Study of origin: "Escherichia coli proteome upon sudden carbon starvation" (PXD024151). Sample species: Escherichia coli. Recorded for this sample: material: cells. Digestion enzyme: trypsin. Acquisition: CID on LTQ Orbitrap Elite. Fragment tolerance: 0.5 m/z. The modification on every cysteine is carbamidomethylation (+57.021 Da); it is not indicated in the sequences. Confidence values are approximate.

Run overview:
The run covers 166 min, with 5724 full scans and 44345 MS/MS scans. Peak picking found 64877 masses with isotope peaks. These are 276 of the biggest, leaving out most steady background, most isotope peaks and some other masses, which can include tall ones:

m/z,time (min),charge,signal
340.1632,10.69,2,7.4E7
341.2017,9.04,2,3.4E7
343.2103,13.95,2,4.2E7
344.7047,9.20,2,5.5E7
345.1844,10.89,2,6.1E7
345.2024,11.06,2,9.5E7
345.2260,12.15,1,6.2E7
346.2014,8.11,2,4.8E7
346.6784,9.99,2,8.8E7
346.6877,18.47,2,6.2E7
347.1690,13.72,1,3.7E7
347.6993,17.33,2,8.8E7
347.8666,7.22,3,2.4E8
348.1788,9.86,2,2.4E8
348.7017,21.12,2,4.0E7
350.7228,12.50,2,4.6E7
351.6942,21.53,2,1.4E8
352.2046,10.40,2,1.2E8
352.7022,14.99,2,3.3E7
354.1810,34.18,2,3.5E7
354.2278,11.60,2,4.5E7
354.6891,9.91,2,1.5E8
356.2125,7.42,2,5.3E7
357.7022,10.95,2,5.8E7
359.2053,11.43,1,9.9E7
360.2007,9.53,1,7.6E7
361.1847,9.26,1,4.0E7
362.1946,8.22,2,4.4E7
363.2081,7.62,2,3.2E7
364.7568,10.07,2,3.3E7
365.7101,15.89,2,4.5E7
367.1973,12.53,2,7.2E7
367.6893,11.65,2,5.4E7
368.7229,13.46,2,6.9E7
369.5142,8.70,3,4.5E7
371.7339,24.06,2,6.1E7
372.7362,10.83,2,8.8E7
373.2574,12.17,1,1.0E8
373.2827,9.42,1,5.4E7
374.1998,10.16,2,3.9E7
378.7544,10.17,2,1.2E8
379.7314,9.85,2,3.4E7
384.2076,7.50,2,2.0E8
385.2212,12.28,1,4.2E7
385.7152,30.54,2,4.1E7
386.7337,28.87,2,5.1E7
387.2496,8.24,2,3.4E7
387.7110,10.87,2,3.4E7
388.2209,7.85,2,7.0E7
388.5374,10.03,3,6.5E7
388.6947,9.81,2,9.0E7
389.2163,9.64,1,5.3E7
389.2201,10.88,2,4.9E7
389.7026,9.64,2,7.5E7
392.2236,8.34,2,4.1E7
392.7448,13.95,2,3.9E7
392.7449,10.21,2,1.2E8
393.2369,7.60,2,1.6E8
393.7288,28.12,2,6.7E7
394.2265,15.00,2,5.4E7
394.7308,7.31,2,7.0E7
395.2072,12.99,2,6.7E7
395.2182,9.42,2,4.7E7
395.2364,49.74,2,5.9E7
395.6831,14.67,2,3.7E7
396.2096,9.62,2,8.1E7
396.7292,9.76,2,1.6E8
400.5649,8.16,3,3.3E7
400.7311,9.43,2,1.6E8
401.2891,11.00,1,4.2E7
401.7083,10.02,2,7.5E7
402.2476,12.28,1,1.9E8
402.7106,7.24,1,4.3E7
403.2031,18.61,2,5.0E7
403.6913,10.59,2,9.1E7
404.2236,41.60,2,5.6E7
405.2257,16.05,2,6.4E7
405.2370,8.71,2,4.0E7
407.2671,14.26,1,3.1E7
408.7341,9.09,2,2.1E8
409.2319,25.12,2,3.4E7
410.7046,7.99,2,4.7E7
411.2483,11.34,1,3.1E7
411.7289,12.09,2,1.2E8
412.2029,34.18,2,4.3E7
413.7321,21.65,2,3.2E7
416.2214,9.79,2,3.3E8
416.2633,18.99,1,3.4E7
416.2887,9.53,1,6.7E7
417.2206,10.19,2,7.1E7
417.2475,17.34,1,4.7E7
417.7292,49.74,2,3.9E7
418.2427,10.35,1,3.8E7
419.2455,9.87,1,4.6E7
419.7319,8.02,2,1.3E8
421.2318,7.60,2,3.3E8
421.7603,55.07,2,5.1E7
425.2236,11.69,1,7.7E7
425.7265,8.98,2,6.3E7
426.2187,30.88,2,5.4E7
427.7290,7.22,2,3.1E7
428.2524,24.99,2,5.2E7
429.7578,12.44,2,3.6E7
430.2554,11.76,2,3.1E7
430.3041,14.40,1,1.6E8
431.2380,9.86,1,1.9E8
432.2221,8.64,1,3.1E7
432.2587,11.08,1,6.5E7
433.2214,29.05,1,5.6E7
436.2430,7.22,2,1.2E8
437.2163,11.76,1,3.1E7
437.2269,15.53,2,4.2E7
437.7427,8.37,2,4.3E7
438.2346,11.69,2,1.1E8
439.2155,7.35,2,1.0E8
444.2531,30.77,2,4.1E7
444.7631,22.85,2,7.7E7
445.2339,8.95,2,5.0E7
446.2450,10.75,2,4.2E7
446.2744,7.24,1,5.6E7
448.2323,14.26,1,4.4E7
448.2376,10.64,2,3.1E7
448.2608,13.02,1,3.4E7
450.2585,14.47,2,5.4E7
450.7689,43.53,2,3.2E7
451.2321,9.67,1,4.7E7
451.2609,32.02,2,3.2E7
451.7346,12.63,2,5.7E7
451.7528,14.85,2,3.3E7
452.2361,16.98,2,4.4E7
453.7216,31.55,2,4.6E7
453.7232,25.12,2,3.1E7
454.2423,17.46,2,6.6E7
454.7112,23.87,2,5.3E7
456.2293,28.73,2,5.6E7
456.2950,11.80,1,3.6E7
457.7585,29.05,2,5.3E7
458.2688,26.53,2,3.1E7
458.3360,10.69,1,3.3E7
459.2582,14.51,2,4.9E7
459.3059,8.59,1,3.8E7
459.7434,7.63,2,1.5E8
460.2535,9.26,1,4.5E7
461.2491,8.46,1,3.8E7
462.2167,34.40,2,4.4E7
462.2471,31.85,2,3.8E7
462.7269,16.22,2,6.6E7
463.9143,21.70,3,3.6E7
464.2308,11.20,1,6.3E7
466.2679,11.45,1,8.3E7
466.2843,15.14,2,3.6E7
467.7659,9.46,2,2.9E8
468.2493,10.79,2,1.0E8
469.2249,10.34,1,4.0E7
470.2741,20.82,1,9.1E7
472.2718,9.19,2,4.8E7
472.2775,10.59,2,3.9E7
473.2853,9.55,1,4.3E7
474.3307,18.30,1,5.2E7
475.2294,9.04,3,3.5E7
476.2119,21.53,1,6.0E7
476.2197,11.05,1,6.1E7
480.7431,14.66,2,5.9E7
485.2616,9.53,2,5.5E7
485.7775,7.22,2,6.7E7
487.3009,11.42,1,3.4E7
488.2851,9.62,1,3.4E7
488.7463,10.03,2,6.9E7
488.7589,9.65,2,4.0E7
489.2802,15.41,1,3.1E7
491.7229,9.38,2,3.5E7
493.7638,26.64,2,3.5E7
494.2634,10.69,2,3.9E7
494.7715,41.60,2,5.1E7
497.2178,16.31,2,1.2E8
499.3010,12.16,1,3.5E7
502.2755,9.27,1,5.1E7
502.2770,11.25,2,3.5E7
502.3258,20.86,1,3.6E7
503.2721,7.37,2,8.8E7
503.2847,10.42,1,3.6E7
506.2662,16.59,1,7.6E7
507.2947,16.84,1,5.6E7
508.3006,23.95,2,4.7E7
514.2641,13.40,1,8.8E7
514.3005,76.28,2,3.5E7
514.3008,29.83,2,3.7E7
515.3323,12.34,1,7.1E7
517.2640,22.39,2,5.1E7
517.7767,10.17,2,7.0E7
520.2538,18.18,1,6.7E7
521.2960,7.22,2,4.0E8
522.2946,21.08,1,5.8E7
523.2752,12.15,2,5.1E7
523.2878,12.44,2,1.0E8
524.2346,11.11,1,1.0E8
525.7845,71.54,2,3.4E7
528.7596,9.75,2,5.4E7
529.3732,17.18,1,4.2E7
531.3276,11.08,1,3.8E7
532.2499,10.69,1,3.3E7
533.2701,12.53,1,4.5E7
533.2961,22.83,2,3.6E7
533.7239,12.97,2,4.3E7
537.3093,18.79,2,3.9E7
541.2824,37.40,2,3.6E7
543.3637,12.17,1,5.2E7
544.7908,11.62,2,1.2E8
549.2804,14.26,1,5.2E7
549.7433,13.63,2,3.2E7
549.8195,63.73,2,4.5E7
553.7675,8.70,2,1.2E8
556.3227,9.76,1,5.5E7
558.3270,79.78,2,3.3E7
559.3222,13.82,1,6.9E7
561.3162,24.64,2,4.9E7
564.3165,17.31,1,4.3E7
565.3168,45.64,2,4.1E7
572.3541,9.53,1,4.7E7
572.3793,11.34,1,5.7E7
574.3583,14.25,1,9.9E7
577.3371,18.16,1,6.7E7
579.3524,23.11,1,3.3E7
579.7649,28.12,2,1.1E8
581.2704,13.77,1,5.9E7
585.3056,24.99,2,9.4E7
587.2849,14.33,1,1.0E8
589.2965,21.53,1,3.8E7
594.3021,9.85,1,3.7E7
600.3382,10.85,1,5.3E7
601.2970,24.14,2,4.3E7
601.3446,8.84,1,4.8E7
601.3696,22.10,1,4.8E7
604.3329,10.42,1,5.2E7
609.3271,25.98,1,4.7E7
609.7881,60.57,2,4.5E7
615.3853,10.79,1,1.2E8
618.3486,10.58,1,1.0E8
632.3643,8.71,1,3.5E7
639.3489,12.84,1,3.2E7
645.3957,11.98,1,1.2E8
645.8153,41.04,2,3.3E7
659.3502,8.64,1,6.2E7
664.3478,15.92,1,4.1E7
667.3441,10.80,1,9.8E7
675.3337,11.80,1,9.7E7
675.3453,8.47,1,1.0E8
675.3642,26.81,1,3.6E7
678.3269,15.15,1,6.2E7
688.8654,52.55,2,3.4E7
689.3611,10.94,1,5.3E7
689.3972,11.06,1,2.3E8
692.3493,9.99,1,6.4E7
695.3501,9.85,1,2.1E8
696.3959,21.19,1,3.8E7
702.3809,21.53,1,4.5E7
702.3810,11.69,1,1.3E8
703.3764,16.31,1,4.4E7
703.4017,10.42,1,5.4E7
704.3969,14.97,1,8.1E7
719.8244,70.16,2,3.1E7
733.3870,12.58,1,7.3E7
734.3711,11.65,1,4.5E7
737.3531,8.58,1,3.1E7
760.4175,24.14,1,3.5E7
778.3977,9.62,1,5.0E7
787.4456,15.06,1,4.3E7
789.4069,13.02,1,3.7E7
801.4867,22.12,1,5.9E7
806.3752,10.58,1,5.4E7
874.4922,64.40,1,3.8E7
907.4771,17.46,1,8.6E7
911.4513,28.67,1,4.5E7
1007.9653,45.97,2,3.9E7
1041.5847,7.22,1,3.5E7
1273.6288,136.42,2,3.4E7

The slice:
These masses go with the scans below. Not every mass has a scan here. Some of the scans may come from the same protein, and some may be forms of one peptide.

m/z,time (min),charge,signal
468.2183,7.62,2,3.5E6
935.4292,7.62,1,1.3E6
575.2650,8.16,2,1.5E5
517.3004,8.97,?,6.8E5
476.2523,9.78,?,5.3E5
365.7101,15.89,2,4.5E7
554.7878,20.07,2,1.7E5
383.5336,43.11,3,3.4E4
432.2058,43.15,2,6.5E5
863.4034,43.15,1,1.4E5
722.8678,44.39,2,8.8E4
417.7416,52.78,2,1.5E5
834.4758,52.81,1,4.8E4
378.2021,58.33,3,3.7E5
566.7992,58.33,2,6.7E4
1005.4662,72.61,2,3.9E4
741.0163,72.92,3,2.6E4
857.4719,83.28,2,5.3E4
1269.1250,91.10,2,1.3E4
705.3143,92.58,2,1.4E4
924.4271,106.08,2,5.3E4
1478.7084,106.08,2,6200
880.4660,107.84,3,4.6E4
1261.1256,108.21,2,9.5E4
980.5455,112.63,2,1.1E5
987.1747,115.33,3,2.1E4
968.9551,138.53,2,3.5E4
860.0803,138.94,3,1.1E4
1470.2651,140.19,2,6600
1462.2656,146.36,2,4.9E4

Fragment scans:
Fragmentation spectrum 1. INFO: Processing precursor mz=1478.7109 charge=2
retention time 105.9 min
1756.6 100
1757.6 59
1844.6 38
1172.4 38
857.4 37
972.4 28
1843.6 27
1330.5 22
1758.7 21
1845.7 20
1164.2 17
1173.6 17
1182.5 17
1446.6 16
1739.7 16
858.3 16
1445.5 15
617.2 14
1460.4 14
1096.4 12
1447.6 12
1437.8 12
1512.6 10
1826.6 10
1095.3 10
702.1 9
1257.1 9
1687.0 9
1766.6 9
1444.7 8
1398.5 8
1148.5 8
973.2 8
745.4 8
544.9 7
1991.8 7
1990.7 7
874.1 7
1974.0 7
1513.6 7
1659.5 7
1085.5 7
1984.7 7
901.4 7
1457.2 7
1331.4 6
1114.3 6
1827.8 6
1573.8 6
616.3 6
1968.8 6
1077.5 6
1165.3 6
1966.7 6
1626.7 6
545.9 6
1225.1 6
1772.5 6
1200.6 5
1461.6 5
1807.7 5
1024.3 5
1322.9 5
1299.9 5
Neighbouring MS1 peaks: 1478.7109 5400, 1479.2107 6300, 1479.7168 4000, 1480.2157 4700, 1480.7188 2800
Peak annotations: 544.9: y5 | 616.3: y6 | 857.4: y8 | 972.4: y9 | 1085.5: y10 | 1172.4: y11 | 1330.5: y13 | 1444.7: y14 | 1659.5: y16 | 1756.6: y17 | 1990.7: y19 | 1148.5: y22++ | 1200.6: b13 | 1512.6: b16 | 1626.7: b17 | 1984.7: b21 | 1739.7: y17-NH3 | 1826.6: y18-NH3 | 1095.3: b12-H2O | 1182.5: b13-H2O | 1766.6: b19-H2O | 1966.7: b21-H2O | 1843.6: y18 or a20 | 858.3: y8 M+1 | 973.2: y9 M+1 | 1173.6: y11 M+1 | 1331.4: y13 M+1 | 1513.6: b16 M+1 | 1757.6: y17 M+1 | 1827.8: y18-NH3 M+1 | 1991.8: y19 M+1
Candidate: VGTSTAGSGM(ox)TFSPSQNGTSLDLQAGLEAR (probable, 90%)
From: Antigen 43 (flu, P39180)

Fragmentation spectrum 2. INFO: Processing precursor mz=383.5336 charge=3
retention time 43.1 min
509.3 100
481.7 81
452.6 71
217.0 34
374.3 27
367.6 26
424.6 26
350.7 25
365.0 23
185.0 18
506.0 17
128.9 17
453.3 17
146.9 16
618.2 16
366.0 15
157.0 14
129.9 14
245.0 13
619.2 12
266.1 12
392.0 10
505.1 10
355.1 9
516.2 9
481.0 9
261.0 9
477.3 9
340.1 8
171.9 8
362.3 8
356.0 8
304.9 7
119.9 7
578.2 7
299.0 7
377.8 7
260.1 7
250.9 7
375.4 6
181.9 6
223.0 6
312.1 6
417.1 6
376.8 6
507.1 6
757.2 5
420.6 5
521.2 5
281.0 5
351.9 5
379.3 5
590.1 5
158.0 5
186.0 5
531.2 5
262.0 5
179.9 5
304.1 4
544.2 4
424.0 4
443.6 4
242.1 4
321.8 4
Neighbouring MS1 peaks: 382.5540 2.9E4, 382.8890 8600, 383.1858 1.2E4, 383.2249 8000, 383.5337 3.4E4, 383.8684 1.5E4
Peak annotations: 531.2: y4 | 266.1: y4++ | 757.2: y6 | 379.3: y6++ | 452.6: y7++ | 509.3: y8++ | 340.1: y8+++ | 392.0: b3 | 618.2: b5 | 367.6: b6++ | 157.0: y1-H2O | 217.0: a2 | 245.0: b2 or b4++
Candidate: MLM(ox)PEDKIR (probable, 90%)
From: RNA polymerase sigma factor RpoD (rpoD, P00579)

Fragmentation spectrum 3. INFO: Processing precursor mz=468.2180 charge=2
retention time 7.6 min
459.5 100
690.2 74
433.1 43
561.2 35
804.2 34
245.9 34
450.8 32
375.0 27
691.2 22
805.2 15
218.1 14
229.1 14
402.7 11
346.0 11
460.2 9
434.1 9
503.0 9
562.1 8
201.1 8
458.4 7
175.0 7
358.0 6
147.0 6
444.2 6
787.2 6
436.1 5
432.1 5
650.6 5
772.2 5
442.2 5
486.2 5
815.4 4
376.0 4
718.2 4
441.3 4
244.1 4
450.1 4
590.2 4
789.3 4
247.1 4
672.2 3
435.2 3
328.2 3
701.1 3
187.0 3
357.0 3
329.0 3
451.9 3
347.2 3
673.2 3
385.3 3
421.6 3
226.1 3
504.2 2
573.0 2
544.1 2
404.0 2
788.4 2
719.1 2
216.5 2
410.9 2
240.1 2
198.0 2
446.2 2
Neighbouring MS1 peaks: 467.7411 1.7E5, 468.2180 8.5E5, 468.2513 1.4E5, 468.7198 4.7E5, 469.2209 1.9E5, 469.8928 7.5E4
Peak annotations: 147.0: y1 | 218.1: y2 | 433.1: y4 | 561.2: y5 | 690.2: y6 | 804.2: y7 | 402.7: y7++ | 245.9: b2 | 375.0: b3 | 503.0: b4 | 718.2: b6 | 789.3: b7 | 201.1: y2-NH3 | 544.1: y5-NH3 | 672.2: y6-H2O | 787.2: y7-NH3 | 229.1: b2-NH3 | 357.0: b3-H2O | 358.0: b3-NH3 | 573.0: b5-NH3 | 701.1: b6-NH3 | 772.2: b7-NH3 | 346.0: y3 or y6++ | 459.5: prec-H2O++ | 376.0: b3 M+1 | 434.1: y4 M+1 | 504.2: b4 M+1 | 562.1: y5 M+1 | 691.2: y6 M+1 | 719.1: b6 M+1 | 788.4: y7-NH3 M+1 | 805.2: y7 M+1
Candidate: MNEQSQAK (secure, 99%)
From: Iron-sulfur cluster carrier protein (mrp, P0AF08)

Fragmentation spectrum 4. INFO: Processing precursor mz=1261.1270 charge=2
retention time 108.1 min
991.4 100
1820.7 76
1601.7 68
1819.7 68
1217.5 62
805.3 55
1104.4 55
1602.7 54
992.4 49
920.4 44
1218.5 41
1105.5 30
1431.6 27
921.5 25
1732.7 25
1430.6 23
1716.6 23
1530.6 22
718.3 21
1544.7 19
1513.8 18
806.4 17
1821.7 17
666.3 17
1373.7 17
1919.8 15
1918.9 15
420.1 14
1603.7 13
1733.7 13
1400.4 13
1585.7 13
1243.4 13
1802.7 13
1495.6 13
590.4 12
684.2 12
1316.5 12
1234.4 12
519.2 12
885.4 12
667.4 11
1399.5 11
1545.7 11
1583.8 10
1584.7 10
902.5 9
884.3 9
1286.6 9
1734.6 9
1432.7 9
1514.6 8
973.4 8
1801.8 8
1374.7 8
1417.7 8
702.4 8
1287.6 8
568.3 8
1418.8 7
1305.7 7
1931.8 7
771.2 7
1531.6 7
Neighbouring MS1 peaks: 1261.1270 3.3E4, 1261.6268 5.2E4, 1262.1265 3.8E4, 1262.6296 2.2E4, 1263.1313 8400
Peak annotations: 420.1: y4 | 519.2: y5 | 590.4: y6 | 718.3: y8 | 805.3: y9 | 991.4: y11 | 1104.4: y12 | 1217.5: y13 | 1316.5: y14 | 1373.7: y15 | 1430.6: y16 | 1544.7: y17 | 1601.7: y18 | 1732.7: y19 | 1819.7: y20 | 1918.9: y21 | 702.4: b8 | 1417.7: b16 | 1530.6: b17 | 1716.6: b19 | 1931.8: b22 | 973.4: y11-H2O | 1801.8: y20-H2O | 1802.7: y20-NH3 | 684.2: b8-H2O | 771.2: b9-H2O | 1399.5: b16-H2O | 920.4: y10 or b10 | 1583.8: b18-H2O or y18-H2O | 806.4: y9 M+1 | 992.4: y11 M+1 | 1105.5: y12 M+1 | 1218.5: y13 M+1 | 1374.7: y15 M+1 | 1418.8: b16 M+1 | 1531.6: b17 M+1 | 1545.7: y17 M+1 | 1602.7: y18 M+1 | 1733.7: y19 M+1 | 1820.7: y20 M+1 | 1919.8: y21 M+1
Candidate: NGGTATTVSMGNGGVLLADSGAAVSGTR (secure, 99%)
From: Antigen 43 (flu, P39180)

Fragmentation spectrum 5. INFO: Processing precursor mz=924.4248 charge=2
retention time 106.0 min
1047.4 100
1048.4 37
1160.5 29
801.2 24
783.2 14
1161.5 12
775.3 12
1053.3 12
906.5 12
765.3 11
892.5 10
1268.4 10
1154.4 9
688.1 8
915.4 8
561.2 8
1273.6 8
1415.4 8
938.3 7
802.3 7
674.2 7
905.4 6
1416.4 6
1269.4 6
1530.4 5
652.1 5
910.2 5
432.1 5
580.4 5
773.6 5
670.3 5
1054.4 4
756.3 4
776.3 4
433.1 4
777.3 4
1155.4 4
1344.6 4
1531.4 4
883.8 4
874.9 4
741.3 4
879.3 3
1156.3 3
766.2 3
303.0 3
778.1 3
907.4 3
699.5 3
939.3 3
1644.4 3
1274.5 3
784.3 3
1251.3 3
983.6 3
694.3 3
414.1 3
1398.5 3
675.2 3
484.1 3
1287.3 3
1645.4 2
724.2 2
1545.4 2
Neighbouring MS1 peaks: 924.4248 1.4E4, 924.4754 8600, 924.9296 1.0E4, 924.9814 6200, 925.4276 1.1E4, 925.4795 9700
Peak annotations: 303.0: y3 | 432.1: y4 | 561.2: y5 | 674.2: y6 | 775.3: y7 | 938.3: y8 | 1053.3: y9 | 1154.4: y10 | 1268.4: y11 | 1415.4: y12 | 1530.4: y13 | 433.1: b4 | 694.3: b6 | 910.2: b8 | 1287.3: b11 | 1416.4: b12 | 1545.4: b13 | 1644.4: b14 | 414.1: y4-H2O | 915.4: prec-H2O++ | 675.2: y6 M+1 | 776.3: y7 M+1 | 939.3: y8 M+1 | 1054.4: y9 M+1 | 1155.4: y10 M+1 | 1531.4: y13 M+1 | 1645.4: b14 M+1
Candidate: FGIDM(ox)NTDYTLEEVGK (secure, 99%)
From: RNA polymerase sigma factor RpoD (rpoD, P00579)

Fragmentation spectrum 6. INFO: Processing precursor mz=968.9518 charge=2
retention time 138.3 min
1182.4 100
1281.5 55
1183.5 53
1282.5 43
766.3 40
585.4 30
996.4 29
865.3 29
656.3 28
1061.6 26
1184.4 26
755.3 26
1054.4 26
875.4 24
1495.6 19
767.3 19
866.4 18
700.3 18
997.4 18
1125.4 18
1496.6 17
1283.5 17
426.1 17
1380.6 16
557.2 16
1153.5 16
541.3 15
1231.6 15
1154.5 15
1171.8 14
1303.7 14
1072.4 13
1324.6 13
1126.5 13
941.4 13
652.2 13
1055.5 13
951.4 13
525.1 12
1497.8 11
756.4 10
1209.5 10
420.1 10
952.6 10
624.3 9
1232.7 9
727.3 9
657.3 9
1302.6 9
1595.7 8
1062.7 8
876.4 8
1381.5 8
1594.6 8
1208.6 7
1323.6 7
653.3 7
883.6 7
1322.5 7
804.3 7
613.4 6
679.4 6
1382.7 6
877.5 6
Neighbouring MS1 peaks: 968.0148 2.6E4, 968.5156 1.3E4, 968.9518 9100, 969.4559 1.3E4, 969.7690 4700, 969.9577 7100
Peak annotations: 420.1: y4 | 652.2: y6 | 766.3: y7 | 865.3: y8 | 996.4: y9 | 1125.4: y10 | 1182.4: y11 | 1281.5: y12 | 1380.6: y13 | 1495.6: y14 | 1594.6: y15 | 557.2: b5 | 656.3: b6 | 755.3: b7 | 941.4: b9 | 1072.4: b10 | 1054.4: b10-H2O | 1153.5: b11-H2O | 727.3: a7 | 653.3: y6 M+1 | 657.3: b6 M+1 | 756.4: b7 M+1 | 767.3: y7 M+1 | 866.4: y8 M+1 | 997.4: y9 M+1 | 1055.5: b10-H2O M+1 | 1126.5: y10 M+1 | 1154.5: b11-H2O M+1 | 1183.5: y11 M+1 | 1282.5: y12 M+1 | 1381.5: y13 M+1 | 1496.6: y14 M+1 | 1595.7: y15 M+1
Candidate: MPNVDVVGEMVNTMSASR (secure, 99%)
From: Flagellar basal-body rod protein FlgC (flgC, P0ABX4)

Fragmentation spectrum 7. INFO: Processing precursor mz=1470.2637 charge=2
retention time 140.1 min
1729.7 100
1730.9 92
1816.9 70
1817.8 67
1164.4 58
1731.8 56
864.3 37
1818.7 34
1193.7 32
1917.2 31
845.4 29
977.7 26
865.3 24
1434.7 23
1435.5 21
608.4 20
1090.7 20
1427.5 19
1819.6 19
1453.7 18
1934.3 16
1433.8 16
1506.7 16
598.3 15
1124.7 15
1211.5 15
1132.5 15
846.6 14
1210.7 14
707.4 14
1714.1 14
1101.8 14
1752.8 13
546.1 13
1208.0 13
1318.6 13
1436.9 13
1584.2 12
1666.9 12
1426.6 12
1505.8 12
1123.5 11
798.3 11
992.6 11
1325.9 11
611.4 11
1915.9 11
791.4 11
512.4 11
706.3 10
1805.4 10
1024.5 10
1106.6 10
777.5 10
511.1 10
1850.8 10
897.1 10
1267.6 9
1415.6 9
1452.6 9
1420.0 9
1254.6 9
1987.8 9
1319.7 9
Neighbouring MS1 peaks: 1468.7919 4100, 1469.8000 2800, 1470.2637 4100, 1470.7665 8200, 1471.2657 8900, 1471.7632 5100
Peak annotations: 706.3: y6 | 777.5: y7 | 864.3: y8 | 977.7: y9 | 1090.7: y10 | 1433.8: y13 | 1729.7: y16 | 1816.9: y17 | 1915.9: y18 | 1164.4: y22++ | 1024.5: b10 | 1123.5: b11 | 1210.7: b12 | 1506.7: b15 | 1415.6: y13-H2O | 1193.7: b12-NH3 | 1106.6: b11-NH3 or y21-H2O++ | 865.3: y8 M+1 | 1730.9: y16 M+1 | 1817.8: y17 M+1
Candidate: IIDALSPQGEVSPQANNDLLSAGM(ox)ELLK (probable, 90%)
From: Uncharacterized protein YidB (yidB, P09996)

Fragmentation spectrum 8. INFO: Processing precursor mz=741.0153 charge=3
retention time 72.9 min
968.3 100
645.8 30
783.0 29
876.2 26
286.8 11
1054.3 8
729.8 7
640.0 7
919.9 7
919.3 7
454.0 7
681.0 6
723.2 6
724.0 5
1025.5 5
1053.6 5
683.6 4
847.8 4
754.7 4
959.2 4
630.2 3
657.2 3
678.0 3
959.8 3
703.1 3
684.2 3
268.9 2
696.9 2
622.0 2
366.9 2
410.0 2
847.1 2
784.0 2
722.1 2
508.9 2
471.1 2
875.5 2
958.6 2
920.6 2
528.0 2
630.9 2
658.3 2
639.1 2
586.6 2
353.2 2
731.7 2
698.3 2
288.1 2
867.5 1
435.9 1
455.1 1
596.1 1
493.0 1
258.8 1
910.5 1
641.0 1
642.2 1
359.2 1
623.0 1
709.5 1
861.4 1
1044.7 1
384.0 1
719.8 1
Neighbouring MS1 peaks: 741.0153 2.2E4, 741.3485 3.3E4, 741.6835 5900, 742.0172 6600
Peak annotations: none made
Candidate: unknown

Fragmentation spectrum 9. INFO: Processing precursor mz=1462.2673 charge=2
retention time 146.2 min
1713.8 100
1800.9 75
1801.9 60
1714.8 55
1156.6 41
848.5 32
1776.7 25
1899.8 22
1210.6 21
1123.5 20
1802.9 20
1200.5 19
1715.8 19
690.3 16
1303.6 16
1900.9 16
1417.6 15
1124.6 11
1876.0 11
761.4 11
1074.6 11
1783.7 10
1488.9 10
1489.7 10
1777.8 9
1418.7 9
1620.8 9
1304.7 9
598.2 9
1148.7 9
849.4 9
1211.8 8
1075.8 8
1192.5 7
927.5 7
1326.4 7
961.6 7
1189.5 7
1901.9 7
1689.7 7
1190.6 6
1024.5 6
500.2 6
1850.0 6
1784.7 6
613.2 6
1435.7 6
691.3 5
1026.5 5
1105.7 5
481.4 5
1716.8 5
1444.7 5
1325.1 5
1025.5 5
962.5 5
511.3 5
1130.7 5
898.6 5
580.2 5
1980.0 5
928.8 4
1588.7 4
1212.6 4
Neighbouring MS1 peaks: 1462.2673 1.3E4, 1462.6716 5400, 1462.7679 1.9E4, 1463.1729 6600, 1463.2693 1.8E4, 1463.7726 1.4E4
Against scan 7, this peptide measures about 15.99 Da lighter. The peaks in common include that scan's b10, b11 and b12. Shifted by that mass: scan 7's y6 to 690.3, y7 to 761.4, y8 to 848.5, y9 to 961.6, y10 to 1074.6.
Peak annotations: 690.3: y6 | 761.4: y7 | 848.5: y8 | 961.6: y9 | 1074.6: y10 | 1189.5: y11 | 1303.6: y12 | 1417.6: y13 | 1713.8: y16 | 1800.9: y17 | 1899.8: y18 | 1156.6: y22++ | 613.2: b6 | 1024.5: b10 | 1123.5: b11 | 1210.6: b12 | 1435.7: b14 | 1620.8: b16 | 1850.0: b18 | 1105.7: b11-H2O | 1192.5: b12-H2O | 1488.9: y14 or b15-H2O | 691.3: y6 M+1 | 849.4: y8 M+1 | 962.5: y9 M+1 | 1025.5: b10 M+1 | 1124.6: b11 M+1 | 1211.8: b12 M+1 | 1304.7: y12 M+1 | 1714.8: y16 M+1 | 1801.9: y17 M+1 | 1900.9: y18 M+1
Candidate: IIDALSPQGEVSPQANNDLLSAGMELLK (probable, 90%)
From: Uncharacterized protein YidB (yidB, P09996)

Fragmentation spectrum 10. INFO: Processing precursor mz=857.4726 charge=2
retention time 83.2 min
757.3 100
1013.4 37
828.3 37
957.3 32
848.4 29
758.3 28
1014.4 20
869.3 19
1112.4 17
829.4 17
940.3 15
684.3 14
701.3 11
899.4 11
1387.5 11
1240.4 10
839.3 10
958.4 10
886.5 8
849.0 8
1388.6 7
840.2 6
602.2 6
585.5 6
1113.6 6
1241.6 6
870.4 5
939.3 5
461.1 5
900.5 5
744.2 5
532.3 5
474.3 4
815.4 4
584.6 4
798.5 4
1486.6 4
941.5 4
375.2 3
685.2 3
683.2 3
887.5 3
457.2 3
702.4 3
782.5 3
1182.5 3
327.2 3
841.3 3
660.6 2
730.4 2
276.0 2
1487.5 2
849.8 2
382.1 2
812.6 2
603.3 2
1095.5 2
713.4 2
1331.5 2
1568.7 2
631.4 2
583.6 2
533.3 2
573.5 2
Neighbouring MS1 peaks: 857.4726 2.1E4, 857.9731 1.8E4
Peak annotations: 461.1: y5 | 532.3: y6 | 757.3: y9 | 828.3: y10 | 899.4: y11 | 1013.4: y12 | 1112.4: y13 | 1240.4: y14 | 1387.5: y15 | 1486.6: y16 | 602.2: b5 | 701.3: b6 | 815.4: b7 | 957.3: b9 | 1182.5: b12 | 1568.7: y17-NH3 | 457.2: b4-NH3 | 683.2: b6-H2O | 684.3: b6-NH3 | 869.3: b8-NH3 | 939.3: b9-H2O | 940.3: b9-NH3 | 848.4: prec-H2O++ | 533.3: y6 M+1 | 685.2: b6-NH3 M+1 | 702.4: b6 M+1 | 758.3: y9 M+1 | 829.4: y10 M+1 | 870.4: b8-NH3 M+1 | 900.5: y11 M+1 | 941.5: b9-NH3 M+1 | 958.4: b9 M+1 | 1014.4: y12 M+1 | 1113.6: y13 M+1 | 1388.6: y15 M+1 | 1487.5: y16 M+1
Candidate: QVVFQVNAAPGAATGGVK (secure, 99%)
From: Flagellar basal-body rod protein FlgC (flgC, P0ABX4)

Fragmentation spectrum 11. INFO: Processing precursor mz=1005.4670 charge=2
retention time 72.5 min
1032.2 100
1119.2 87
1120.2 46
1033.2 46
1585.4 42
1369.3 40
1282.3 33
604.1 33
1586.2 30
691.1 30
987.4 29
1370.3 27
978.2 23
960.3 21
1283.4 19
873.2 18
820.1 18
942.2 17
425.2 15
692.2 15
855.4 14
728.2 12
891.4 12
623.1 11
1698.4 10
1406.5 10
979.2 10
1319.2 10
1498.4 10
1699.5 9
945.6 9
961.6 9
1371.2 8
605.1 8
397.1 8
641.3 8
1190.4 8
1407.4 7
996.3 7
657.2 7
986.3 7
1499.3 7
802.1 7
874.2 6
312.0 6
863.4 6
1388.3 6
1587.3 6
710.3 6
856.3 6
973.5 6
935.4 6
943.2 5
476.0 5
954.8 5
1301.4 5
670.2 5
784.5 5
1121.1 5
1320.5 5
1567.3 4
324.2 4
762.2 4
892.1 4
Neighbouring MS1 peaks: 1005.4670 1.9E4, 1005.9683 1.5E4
Peak annotations: 604.1: y6 | 691.1: y7 | 820.1: y8 | 935.4: y9 | 1032.2: y10 | 1119.2: y11 | 1282.3: y12 | 1369.3: y13 | 1498.4: y14 | 1585.4: y15 | 1698.4: y16 | 954.8: y18++ | 312.0: b3 | 425.2: b4 | 641.3: b6 | 728.2: b7 | 891.4: b8 | 978.2: b9 | 1190.4: b11 | 1319.2: b12 | 1406.5: b13 | 802.1: y8-H2O | 623.1: b6-H2O | 710.3: b7-H2O | 873.2: b8-H2O | 960.3: b9-H2O | 1301.4: b12-H2O | 1388.3: b13-H2O | 397.1: a4 | 863.4: a8 | 996.3: prec-H2O++ | 605.1: y6 M+1 | 692.2: y7 M+1 | 874.2: b8-H2O M+1 | 979.2: b9 M+1 | 1033.2: y10 M+1 | 1120.2: y11 M+1 | 1283.4: y12 M+1 | 1370.3: y13 M+1 | 1407.4: b13 M+1 | 1499.3: y14 M+1 | 1586.2: y15 M+1 | 1699.5: y16 M+1
Candidate: TPIISESYSPDESPSSDAK (secure, 99%)
From: Signal transduction histidine-protein kinase BarA (barA, P0AEC7)

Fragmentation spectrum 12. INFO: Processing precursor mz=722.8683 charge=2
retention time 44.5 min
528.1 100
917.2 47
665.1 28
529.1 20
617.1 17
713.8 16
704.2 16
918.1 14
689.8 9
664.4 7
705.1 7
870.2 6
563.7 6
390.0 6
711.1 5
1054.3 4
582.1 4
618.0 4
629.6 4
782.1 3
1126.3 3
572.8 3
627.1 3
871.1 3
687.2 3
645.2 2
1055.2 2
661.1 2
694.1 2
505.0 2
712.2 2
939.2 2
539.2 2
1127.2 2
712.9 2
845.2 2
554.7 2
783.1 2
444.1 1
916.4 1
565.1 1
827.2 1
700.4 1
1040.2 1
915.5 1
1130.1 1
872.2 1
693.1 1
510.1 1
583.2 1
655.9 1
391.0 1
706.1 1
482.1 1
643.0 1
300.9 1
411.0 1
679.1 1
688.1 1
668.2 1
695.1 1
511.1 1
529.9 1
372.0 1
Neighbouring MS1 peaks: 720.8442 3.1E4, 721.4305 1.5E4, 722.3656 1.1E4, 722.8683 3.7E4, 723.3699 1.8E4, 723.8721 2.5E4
Peak annotations: 661.1: y5 | 665.1: y12++ | 528.1: b10++
Candidate: DTGIGIPERDQSR via the M+1 peak (probable, 95%)
From: Signal transduction histidine-protein kinase BarA (barA, P0AEC7)

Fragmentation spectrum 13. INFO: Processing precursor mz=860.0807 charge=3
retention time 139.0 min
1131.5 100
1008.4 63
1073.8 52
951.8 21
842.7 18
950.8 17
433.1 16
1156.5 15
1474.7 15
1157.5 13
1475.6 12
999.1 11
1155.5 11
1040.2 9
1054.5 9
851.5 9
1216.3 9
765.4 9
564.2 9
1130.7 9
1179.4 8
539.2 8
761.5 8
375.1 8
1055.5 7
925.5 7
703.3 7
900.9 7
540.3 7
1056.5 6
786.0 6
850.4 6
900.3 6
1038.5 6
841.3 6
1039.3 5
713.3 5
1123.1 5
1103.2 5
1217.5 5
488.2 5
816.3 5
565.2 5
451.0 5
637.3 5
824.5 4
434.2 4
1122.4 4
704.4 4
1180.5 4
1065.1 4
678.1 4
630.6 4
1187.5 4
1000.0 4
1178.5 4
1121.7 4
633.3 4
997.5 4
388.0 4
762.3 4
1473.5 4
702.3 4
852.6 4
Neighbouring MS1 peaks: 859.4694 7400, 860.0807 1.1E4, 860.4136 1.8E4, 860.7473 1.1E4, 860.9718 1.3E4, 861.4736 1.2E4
Peak annotations: 375.1: y3 | 637.3: y5 | 761.5: y13++ | 842.7: y14++ | 900.3: y15++ | 950.8: y16++ | 1008.4: y17++ | 1073.8: y18++ | 1131.5: y19++ | 1187.5: y20++ | 1216.3: y21++ | 433.1: b4 | 564.2: b5 | 678.1: b6 | 999.1: y17-H2O++ | 765.4: y6 or b13++ | 434.2: b4 M+1
Candidate: FGIDMNTDYTLEEVGKQFDVTR (secure, 99%)
From: RNA polymerase sigma factor RpoD (rpoD, P00579)

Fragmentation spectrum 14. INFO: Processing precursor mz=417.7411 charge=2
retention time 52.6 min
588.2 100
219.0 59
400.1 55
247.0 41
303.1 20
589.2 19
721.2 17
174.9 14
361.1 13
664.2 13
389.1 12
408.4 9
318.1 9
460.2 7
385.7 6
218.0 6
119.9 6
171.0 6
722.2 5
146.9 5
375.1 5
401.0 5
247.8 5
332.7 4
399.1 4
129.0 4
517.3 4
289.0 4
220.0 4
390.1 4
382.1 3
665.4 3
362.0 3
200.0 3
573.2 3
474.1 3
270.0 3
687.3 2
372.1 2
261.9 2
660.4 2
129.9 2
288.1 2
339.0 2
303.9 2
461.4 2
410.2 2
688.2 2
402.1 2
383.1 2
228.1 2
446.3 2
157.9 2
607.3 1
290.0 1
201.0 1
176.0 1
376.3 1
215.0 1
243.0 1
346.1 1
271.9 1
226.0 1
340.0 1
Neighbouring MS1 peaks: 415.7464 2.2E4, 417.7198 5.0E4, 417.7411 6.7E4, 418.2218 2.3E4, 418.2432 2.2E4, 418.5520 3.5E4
Peak annotations: 146.9: y1 | 218.0: y2 | 588.2: y6 | 687.3: y7 | 247.0: b2 | 318.1: b3 | 129.0: y1-H2O | 200.0: y2-H2O | 219.0: a2 | 408.4: prec-H2O++ | 589.2: y6 M+1
Candidate: FVADALAK (secure, 98%)
From: tRNA pseudouridine synthase D (truD, Q57261)

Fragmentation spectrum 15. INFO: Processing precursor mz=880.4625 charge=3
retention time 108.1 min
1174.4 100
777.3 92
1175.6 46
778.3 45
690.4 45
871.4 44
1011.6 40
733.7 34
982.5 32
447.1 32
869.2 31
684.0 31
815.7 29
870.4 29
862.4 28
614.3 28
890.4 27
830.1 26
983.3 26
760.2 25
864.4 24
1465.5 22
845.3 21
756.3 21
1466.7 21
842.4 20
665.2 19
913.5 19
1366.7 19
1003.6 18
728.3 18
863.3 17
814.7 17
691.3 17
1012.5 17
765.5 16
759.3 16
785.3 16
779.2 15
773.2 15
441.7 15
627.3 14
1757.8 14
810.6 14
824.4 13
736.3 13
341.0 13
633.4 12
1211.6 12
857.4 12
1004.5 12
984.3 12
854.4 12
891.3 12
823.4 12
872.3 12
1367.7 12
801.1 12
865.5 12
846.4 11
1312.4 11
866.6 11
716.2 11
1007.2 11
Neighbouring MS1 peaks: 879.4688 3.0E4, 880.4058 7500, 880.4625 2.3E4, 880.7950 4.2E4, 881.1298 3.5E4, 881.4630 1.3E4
Peak annotations: 614.3: y6 | 728.3: y7 | 785.3: y8 | 441.7: y9++ | 1011.6: y10 | 1174.4: y11 | 815.7: y15++ | 1007.2: y19++ | 842.4: b8 | 913.5: b9 | 1366.7: b13 | 684.0: b13++ | 1465.5: b14 | 733.7: b14++ | 1757.8: b16 | 1211.6: b23++ | 824.4: b8-H2O | 982.5: a10 | 627.3: b6 or b12++ | 864.4: y9-H2O or y16++ | 1012.5: y10 M+1 | 1175.6: y11 M+1 | 1367.7: b13 M+1 | 1466.7: b14 M+1
Candidate: VADVIESQAPDKLVYEPGNPLADAK (secure, 99%)
From: Flagellar basal-body rod protein FlgC (flgC, P0ABX4)

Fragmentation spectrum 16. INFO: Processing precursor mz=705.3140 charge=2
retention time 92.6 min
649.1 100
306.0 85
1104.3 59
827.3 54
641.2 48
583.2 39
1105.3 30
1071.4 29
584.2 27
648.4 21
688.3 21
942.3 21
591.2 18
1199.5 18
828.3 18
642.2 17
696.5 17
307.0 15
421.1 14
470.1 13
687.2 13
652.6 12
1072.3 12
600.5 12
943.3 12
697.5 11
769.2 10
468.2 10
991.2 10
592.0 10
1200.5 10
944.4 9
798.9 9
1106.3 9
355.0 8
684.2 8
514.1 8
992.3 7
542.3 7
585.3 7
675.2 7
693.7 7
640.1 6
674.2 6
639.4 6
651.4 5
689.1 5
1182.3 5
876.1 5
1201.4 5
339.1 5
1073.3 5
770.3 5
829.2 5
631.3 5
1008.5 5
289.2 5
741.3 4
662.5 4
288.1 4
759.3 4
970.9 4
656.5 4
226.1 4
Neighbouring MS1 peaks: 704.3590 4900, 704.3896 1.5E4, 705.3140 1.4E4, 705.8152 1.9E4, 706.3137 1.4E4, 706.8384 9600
Peak annotations: 306.0: y2 | 421.1: y3 | 584.2: y4 | 641.2: y5 | 827.3: y6 | 942.3: y7 | 1071.4: y8 | 1199.5: y9 | 649.1: y10++ | 339.1: b3 | 468.2: b4 | 583.2: b5 | 769.2: b6 | 1104.3: b9 | 288.1: y2-H2O | 289.2: y2-NH3 | 591.2: y9-H2O++ | 741.3: a6 | 696.5: prec-H2O++ | 585.3: y4 M+1 | 642.2: y5 M+1 | 770.3: b6 M+1 | 828.3: y6 M+1 | 943.3: y7 M+1 | 1072.3: y8 M+1 | 1105.3: b9 M+1 | 1200.5: y9 M+1
Candidate: LPQEDWGYDMR (secure, 99%)
From: Uncharacterized oxidoreductase YdgJ (ydgJ, P77376)

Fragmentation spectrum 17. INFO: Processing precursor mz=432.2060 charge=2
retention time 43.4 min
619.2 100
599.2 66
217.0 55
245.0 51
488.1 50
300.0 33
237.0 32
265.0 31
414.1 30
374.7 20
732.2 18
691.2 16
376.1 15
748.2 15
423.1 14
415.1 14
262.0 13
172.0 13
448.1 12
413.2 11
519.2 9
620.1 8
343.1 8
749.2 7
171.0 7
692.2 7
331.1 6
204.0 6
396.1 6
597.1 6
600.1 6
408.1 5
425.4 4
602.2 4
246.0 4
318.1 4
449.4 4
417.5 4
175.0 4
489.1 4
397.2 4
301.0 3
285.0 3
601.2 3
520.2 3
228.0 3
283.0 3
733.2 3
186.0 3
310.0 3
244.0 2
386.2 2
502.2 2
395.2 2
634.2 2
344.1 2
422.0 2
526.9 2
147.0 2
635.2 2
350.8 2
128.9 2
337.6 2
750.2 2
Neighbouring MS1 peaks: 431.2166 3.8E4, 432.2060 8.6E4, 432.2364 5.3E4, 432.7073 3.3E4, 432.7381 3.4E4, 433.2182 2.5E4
Peak annotations: 147.0: y1 | 262.0: y2 | 488.1: y4 | 619.2: y5 | 310.0: y5++ | 732.2: y6 | 245.0: b2 | 376.1: b3 | 244.0: y2-H2O | 217.0: a2 | 423.1: prec-H2O++ | 489.1: y4 M+1 | 620.1: y5 M+1 | 733.2: y6 M+1
Candidate: MLMPEDK (secure, 99%)
From: RNA polymerase sigma factor RpoD (rpoD, P00579)

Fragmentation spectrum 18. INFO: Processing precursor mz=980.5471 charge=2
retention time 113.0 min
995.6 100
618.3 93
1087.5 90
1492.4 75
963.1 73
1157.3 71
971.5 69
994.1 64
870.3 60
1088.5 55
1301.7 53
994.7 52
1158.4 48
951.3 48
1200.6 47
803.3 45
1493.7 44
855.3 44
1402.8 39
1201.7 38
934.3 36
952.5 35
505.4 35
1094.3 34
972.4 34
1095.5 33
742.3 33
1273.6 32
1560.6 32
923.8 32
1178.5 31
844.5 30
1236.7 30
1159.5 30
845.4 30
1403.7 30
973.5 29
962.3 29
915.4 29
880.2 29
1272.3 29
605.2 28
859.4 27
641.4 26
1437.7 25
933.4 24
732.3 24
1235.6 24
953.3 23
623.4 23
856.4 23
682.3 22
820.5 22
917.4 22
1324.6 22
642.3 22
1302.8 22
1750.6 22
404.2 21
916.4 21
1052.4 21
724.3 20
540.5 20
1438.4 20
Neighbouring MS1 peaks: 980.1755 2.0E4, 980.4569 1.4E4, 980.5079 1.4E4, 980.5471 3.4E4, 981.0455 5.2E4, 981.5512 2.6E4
Peak annotations: 404.2: y4 | 505.4: y5 | 618.3: y6 | 859.4: y9 | 1087.5: y11 | 1200.6: y12 | 1301.7: y13 | 1402.8: y14 | 1560.6: y16 | 923.8: y19++ | 641.4: b8-H2O | 742.3: b9-H2O | 1324.6: b15-H2O | 1437.7: b16-H2O | 732.3: a9 | 971.5: prec-H2O++ | 1088.5: y11 M+1 | 1201.7: y12 M+1 | 1302.8: y13 M+1 | 1403.7: y14 M+1
Candidate: GGTLAGTTTLNNGAILTLSGK (secure, 99%)
From: Antigen 43 (flu, P39180)

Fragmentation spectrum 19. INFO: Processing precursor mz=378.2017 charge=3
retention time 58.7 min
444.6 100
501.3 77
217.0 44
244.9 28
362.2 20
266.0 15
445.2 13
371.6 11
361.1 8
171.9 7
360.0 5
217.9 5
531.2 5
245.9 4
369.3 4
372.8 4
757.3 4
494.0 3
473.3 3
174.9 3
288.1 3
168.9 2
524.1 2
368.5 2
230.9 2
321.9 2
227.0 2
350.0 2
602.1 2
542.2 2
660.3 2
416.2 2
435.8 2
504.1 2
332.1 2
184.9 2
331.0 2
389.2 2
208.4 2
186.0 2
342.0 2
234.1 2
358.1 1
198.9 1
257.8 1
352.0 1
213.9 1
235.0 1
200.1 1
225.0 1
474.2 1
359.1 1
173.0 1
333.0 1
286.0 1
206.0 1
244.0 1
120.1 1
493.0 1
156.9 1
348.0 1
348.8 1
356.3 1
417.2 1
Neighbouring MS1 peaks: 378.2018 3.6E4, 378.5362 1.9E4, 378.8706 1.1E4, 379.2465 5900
Compared with scan 2, this peptide measures about 16.00 Da lighter. Recurring here: that scan's y4, y4++ and y6. Shifted by that mass, divided by the ion's charge: that scan's y7++ to 444.6, y8++ to 501.3.
Peak annotations: 174.9: y1 | 288.1: y2 | 531.2: y4 | 266.0: y4++ | 757.3: y6 | 444.6: y7++ | 501.3: y8++ | 244.9: b2 | 227.0: b2-H2O | 217.0: a2
Candidate: MLMPEDKIR (secure, 99%)
From: RNA polymerase sigma factor RpoD (rpoD, P00579)

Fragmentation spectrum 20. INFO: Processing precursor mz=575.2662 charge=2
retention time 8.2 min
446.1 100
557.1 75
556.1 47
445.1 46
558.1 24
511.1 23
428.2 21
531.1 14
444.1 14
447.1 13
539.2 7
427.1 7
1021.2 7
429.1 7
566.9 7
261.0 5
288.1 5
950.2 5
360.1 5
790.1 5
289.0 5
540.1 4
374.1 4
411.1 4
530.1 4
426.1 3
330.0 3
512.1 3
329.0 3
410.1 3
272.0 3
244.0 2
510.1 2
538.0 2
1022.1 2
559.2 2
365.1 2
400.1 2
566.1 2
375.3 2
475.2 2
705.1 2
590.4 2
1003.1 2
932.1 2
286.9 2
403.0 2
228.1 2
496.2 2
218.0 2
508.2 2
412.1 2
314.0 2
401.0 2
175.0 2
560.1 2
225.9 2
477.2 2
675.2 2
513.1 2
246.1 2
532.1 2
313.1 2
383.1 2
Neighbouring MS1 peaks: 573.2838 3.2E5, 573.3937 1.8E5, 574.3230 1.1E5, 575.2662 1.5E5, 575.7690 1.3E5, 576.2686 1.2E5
Peak annotations: 218.0: y2 | 289.0: y3 | 360.1: y4 | 475.2: y5 | 705.1: y7 | 410.1: y8++ | 950.2: y9 | 1021.2: y10 | 511.1: y10++ | 445.1: b4 | 790.1: b7 | 272.0: y3-NH3 | 427.1: b4-H2O | 428.2: b4-NH3 | 429.1: b4-NH3 M+1 | 1022.1: y10 M+1
Candidate: KAMNDDDAAAK (secure, 99%)
From: Probable Sec-independent protein translocase protein TatE (tatE, P0A845)

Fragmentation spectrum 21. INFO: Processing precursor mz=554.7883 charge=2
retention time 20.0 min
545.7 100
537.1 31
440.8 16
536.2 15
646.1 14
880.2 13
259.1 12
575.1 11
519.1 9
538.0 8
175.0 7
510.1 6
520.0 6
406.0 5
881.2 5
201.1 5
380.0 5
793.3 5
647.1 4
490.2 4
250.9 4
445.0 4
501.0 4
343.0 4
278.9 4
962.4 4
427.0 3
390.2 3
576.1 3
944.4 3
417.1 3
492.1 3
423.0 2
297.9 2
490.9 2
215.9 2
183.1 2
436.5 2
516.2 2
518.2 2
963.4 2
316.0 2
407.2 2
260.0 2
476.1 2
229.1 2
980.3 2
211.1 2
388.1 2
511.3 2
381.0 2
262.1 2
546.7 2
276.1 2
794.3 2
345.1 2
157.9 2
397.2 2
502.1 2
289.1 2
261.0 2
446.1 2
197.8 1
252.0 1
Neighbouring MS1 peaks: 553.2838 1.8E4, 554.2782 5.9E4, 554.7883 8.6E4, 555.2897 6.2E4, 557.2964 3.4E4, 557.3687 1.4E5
Peak annotations: 390.2: y3 | 518.2: y4 | 575.1: y5 | 646.1: y6 | 793.3: y7 | 880.2: y8 | 440.8: y8++ | 490.2: y9++ | 316.0: b3 | 501.0: y4-NH3 | 297.9: b3-H2O | 445.0: b4-H2O | 516.2: b5-H2O | 944.4: b9-H2O | 201.1: a2 | 545.7: prec-H2O++ | 446.1: b4-H2O M+1 | 502.1: y4-NH3 M+1 | 576.1: y5 M+1 | 647.1: y6 M+1 | 794.3: y7 M+1 | 881.2: y8 M+1
Candidate: EVSFAGQKDK (secure, 99%)
From: tRNA pseudouridine synthase D (truD, Q57261)

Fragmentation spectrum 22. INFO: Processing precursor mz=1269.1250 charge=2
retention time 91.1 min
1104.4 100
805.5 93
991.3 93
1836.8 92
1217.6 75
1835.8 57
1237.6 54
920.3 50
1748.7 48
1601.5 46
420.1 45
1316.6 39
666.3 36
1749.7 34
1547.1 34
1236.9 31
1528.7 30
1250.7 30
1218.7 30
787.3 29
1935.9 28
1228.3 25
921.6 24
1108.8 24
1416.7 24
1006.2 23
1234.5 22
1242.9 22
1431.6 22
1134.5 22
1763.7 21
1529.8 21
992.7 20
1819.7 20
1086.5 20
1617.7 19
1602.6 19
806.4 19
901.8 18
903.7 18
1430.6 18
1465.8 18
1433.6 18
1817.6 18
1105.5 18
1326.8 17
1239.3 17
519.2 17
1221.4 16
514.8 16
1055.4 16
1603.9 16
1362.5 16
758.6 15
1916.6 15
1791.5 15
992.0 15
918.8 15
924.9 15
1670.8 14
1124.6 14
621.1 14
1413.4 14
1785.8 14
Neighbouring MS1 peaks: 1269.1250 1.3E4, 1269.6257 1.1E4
Compared with scan 4, this peptide measures about 16.00 Da heavier. The peaks in common include scan 4's y4, y5, y9, y11, y12, y13, y14 and y16. Shifted by that mass: scan 4's b16 to 1433.6, y19 to 1748.7, y20 to 1835.8.
Peak annotations: 420.1: y4 | 519.2: y5 | 805.5: y9 | 920.3: y10 | 991.3: y11 | 1104.4: y12 | 1217.6: y13 | 1316.6: y14 | 1430.6: y16 | 1748.7: y19 | 1835.8: y20 | 918.8: y20++ | 1221.4: b14 | 1433.6: b16 | 1617.7: b18 | 1819.7: b20 | 787.3: y9-H2O | 1528.7: b17-H2O | 806.4: y9 M+1 | 1105.5: y12 M+1 | 1218.7: y13 M+1 | 1529.8: b17-H2O M+1 | 1749.7: y19 M+1
Candidate: NGGTATTVSM(ox)GNGGVLLADSGAAVSGTR (probable, 90%)
From: Antigen 43 (flu, P39180)

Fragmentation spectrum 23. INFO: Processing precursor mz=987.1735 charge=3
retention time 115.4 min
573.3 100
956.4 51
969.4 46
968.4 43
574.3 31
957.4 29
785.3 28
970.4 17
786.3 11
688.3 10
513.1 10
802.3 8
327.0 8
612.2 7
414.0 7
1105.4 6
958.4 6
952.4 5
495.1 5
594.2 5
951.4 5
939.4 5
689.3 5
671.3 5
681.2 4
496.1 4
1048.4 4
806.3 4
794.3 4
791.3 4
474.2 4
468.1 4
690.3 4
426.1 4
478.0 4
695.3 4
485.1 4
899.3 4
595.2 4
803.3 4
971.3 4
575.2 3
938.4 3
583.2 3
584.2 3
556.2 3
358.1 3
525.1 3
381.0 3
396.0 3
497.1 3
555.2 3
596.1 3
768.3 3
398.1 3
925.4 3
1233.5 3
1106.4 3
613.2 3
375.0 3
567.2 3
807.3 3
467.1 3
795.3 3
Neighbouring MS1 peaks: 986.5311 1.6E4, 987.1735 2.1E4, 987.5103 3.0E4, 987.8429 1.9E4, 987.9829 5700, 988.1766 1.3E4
Peak annotations: 791.3: y8 | 1048.4: y11 | 1233.5: y13 | 956.4: b18++
Candidate: TVNNDTLTIREGDALLQGGSLTGNGSVEK (probable, 90%)
From: Antigen 43 (flu, P39180)

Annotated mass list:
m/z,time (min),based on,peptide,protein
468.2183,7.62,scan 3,MNEQSQAK,mrp
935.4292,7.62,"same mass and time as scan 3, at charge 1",MNEQSQAK,mrp
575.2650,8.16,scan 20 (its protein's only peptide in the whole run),KAMNDDDAAAK,tatE (rests on one peptide)
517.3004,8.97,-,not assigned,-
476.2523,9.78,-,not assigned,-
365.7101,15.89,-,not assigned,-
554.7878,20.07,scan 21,EVSFAGQKDK,truD
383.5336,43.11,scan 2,MLM(ox)PEDKIR,rpoD
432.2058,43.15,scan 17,MLMPEDK,rpoD
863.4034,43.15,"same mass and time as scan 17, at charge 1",MLMPEDK,rpoD
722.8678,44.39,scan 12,DTGIGIPERDQSR via the M+1 peak,barA
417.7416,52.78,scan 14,FVADALAK,truD
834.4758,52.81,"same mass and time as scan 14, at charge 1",FVADALAK,truD
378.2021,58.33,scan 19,MLMPEDKIR,rpoD
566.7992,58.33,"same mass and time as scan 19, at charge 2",MLMPEDKIR,rpoD
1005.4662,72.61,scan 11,TPIISESYSPDESPSSDAK,barA
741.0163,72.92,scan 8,not assigned,-
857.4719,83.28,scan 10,QVVFQVNAAPGAATGGVK,flgC
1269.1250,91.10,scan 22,NGGTATTVSM(ox)GNGGVLLADSGAAVSGTR,flu
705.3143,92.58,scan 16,LPQEDWGYDMR,ydgJ
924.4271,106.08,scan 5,FGIDM(ox)NTDYTLEEVGK,rpoD
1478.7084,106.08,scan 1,VGTSTAGSGM(ox)TFSPSQNGTSLDLQAGLEAR,flu
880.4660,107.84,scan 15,VADVIESQAPDKLVYEPGNPLADAK,flgC
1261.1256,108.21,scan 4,NGGTATTVSMGNGGVLLADSGAAVSGTR,flu
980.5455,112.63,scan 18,GGTLAGTTTLNNGAILTLSGK,flu
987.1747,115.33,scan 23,TVNNDTLTIREGDALLQGGSLTGNGSVEK,flu
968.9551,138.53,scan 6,MPNVDVVGEMVNTMSASR,flgC
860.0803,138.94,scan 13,FGIDMNTDYTLEEVGKQFDVTR,rpoD
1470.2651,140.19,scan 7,IIDALSPQGEVSPQANNDLLSAGM(ox)ELLK,yidB
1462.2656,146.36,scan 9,IIDALSPQGEVSPQANNDLLSAGMELLK,yidB

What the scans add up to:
- Scans 1, 4, 18, 22 and 23: 4 peptides of Antigen 43 (flu, P39180). These scans cover residues 372-399, 445-494 and 975-1004 of its 1039 residues.
- Scans 2, 5, 13, 17 and 19: 4 peptides of RNA polymerase sigma factor RpoD (rpoD, P00579). These scans cover residues 487-495 and 563-584 of its 613 residues.
- Scans 6, 10 and 15: 3 peptides of Flagellar basal-body rod protein FlgC (flgC, P0ABX4). These scans cover residues 46-88 and 93-110 of its 134 residues.
- Scans 11 and 12: 2 peptides of Signal transduction histidine-protein kinase BarA (barA, P0AEC7). These scans cover residues 133-151 and 451-463 of its 918 residues.
- Scans 14 and 21: 2 peptides of tRNA pseudouridine synthase D (truD, Q57261). These scans cover residues 57-64 and 72-81 of its 349 residues.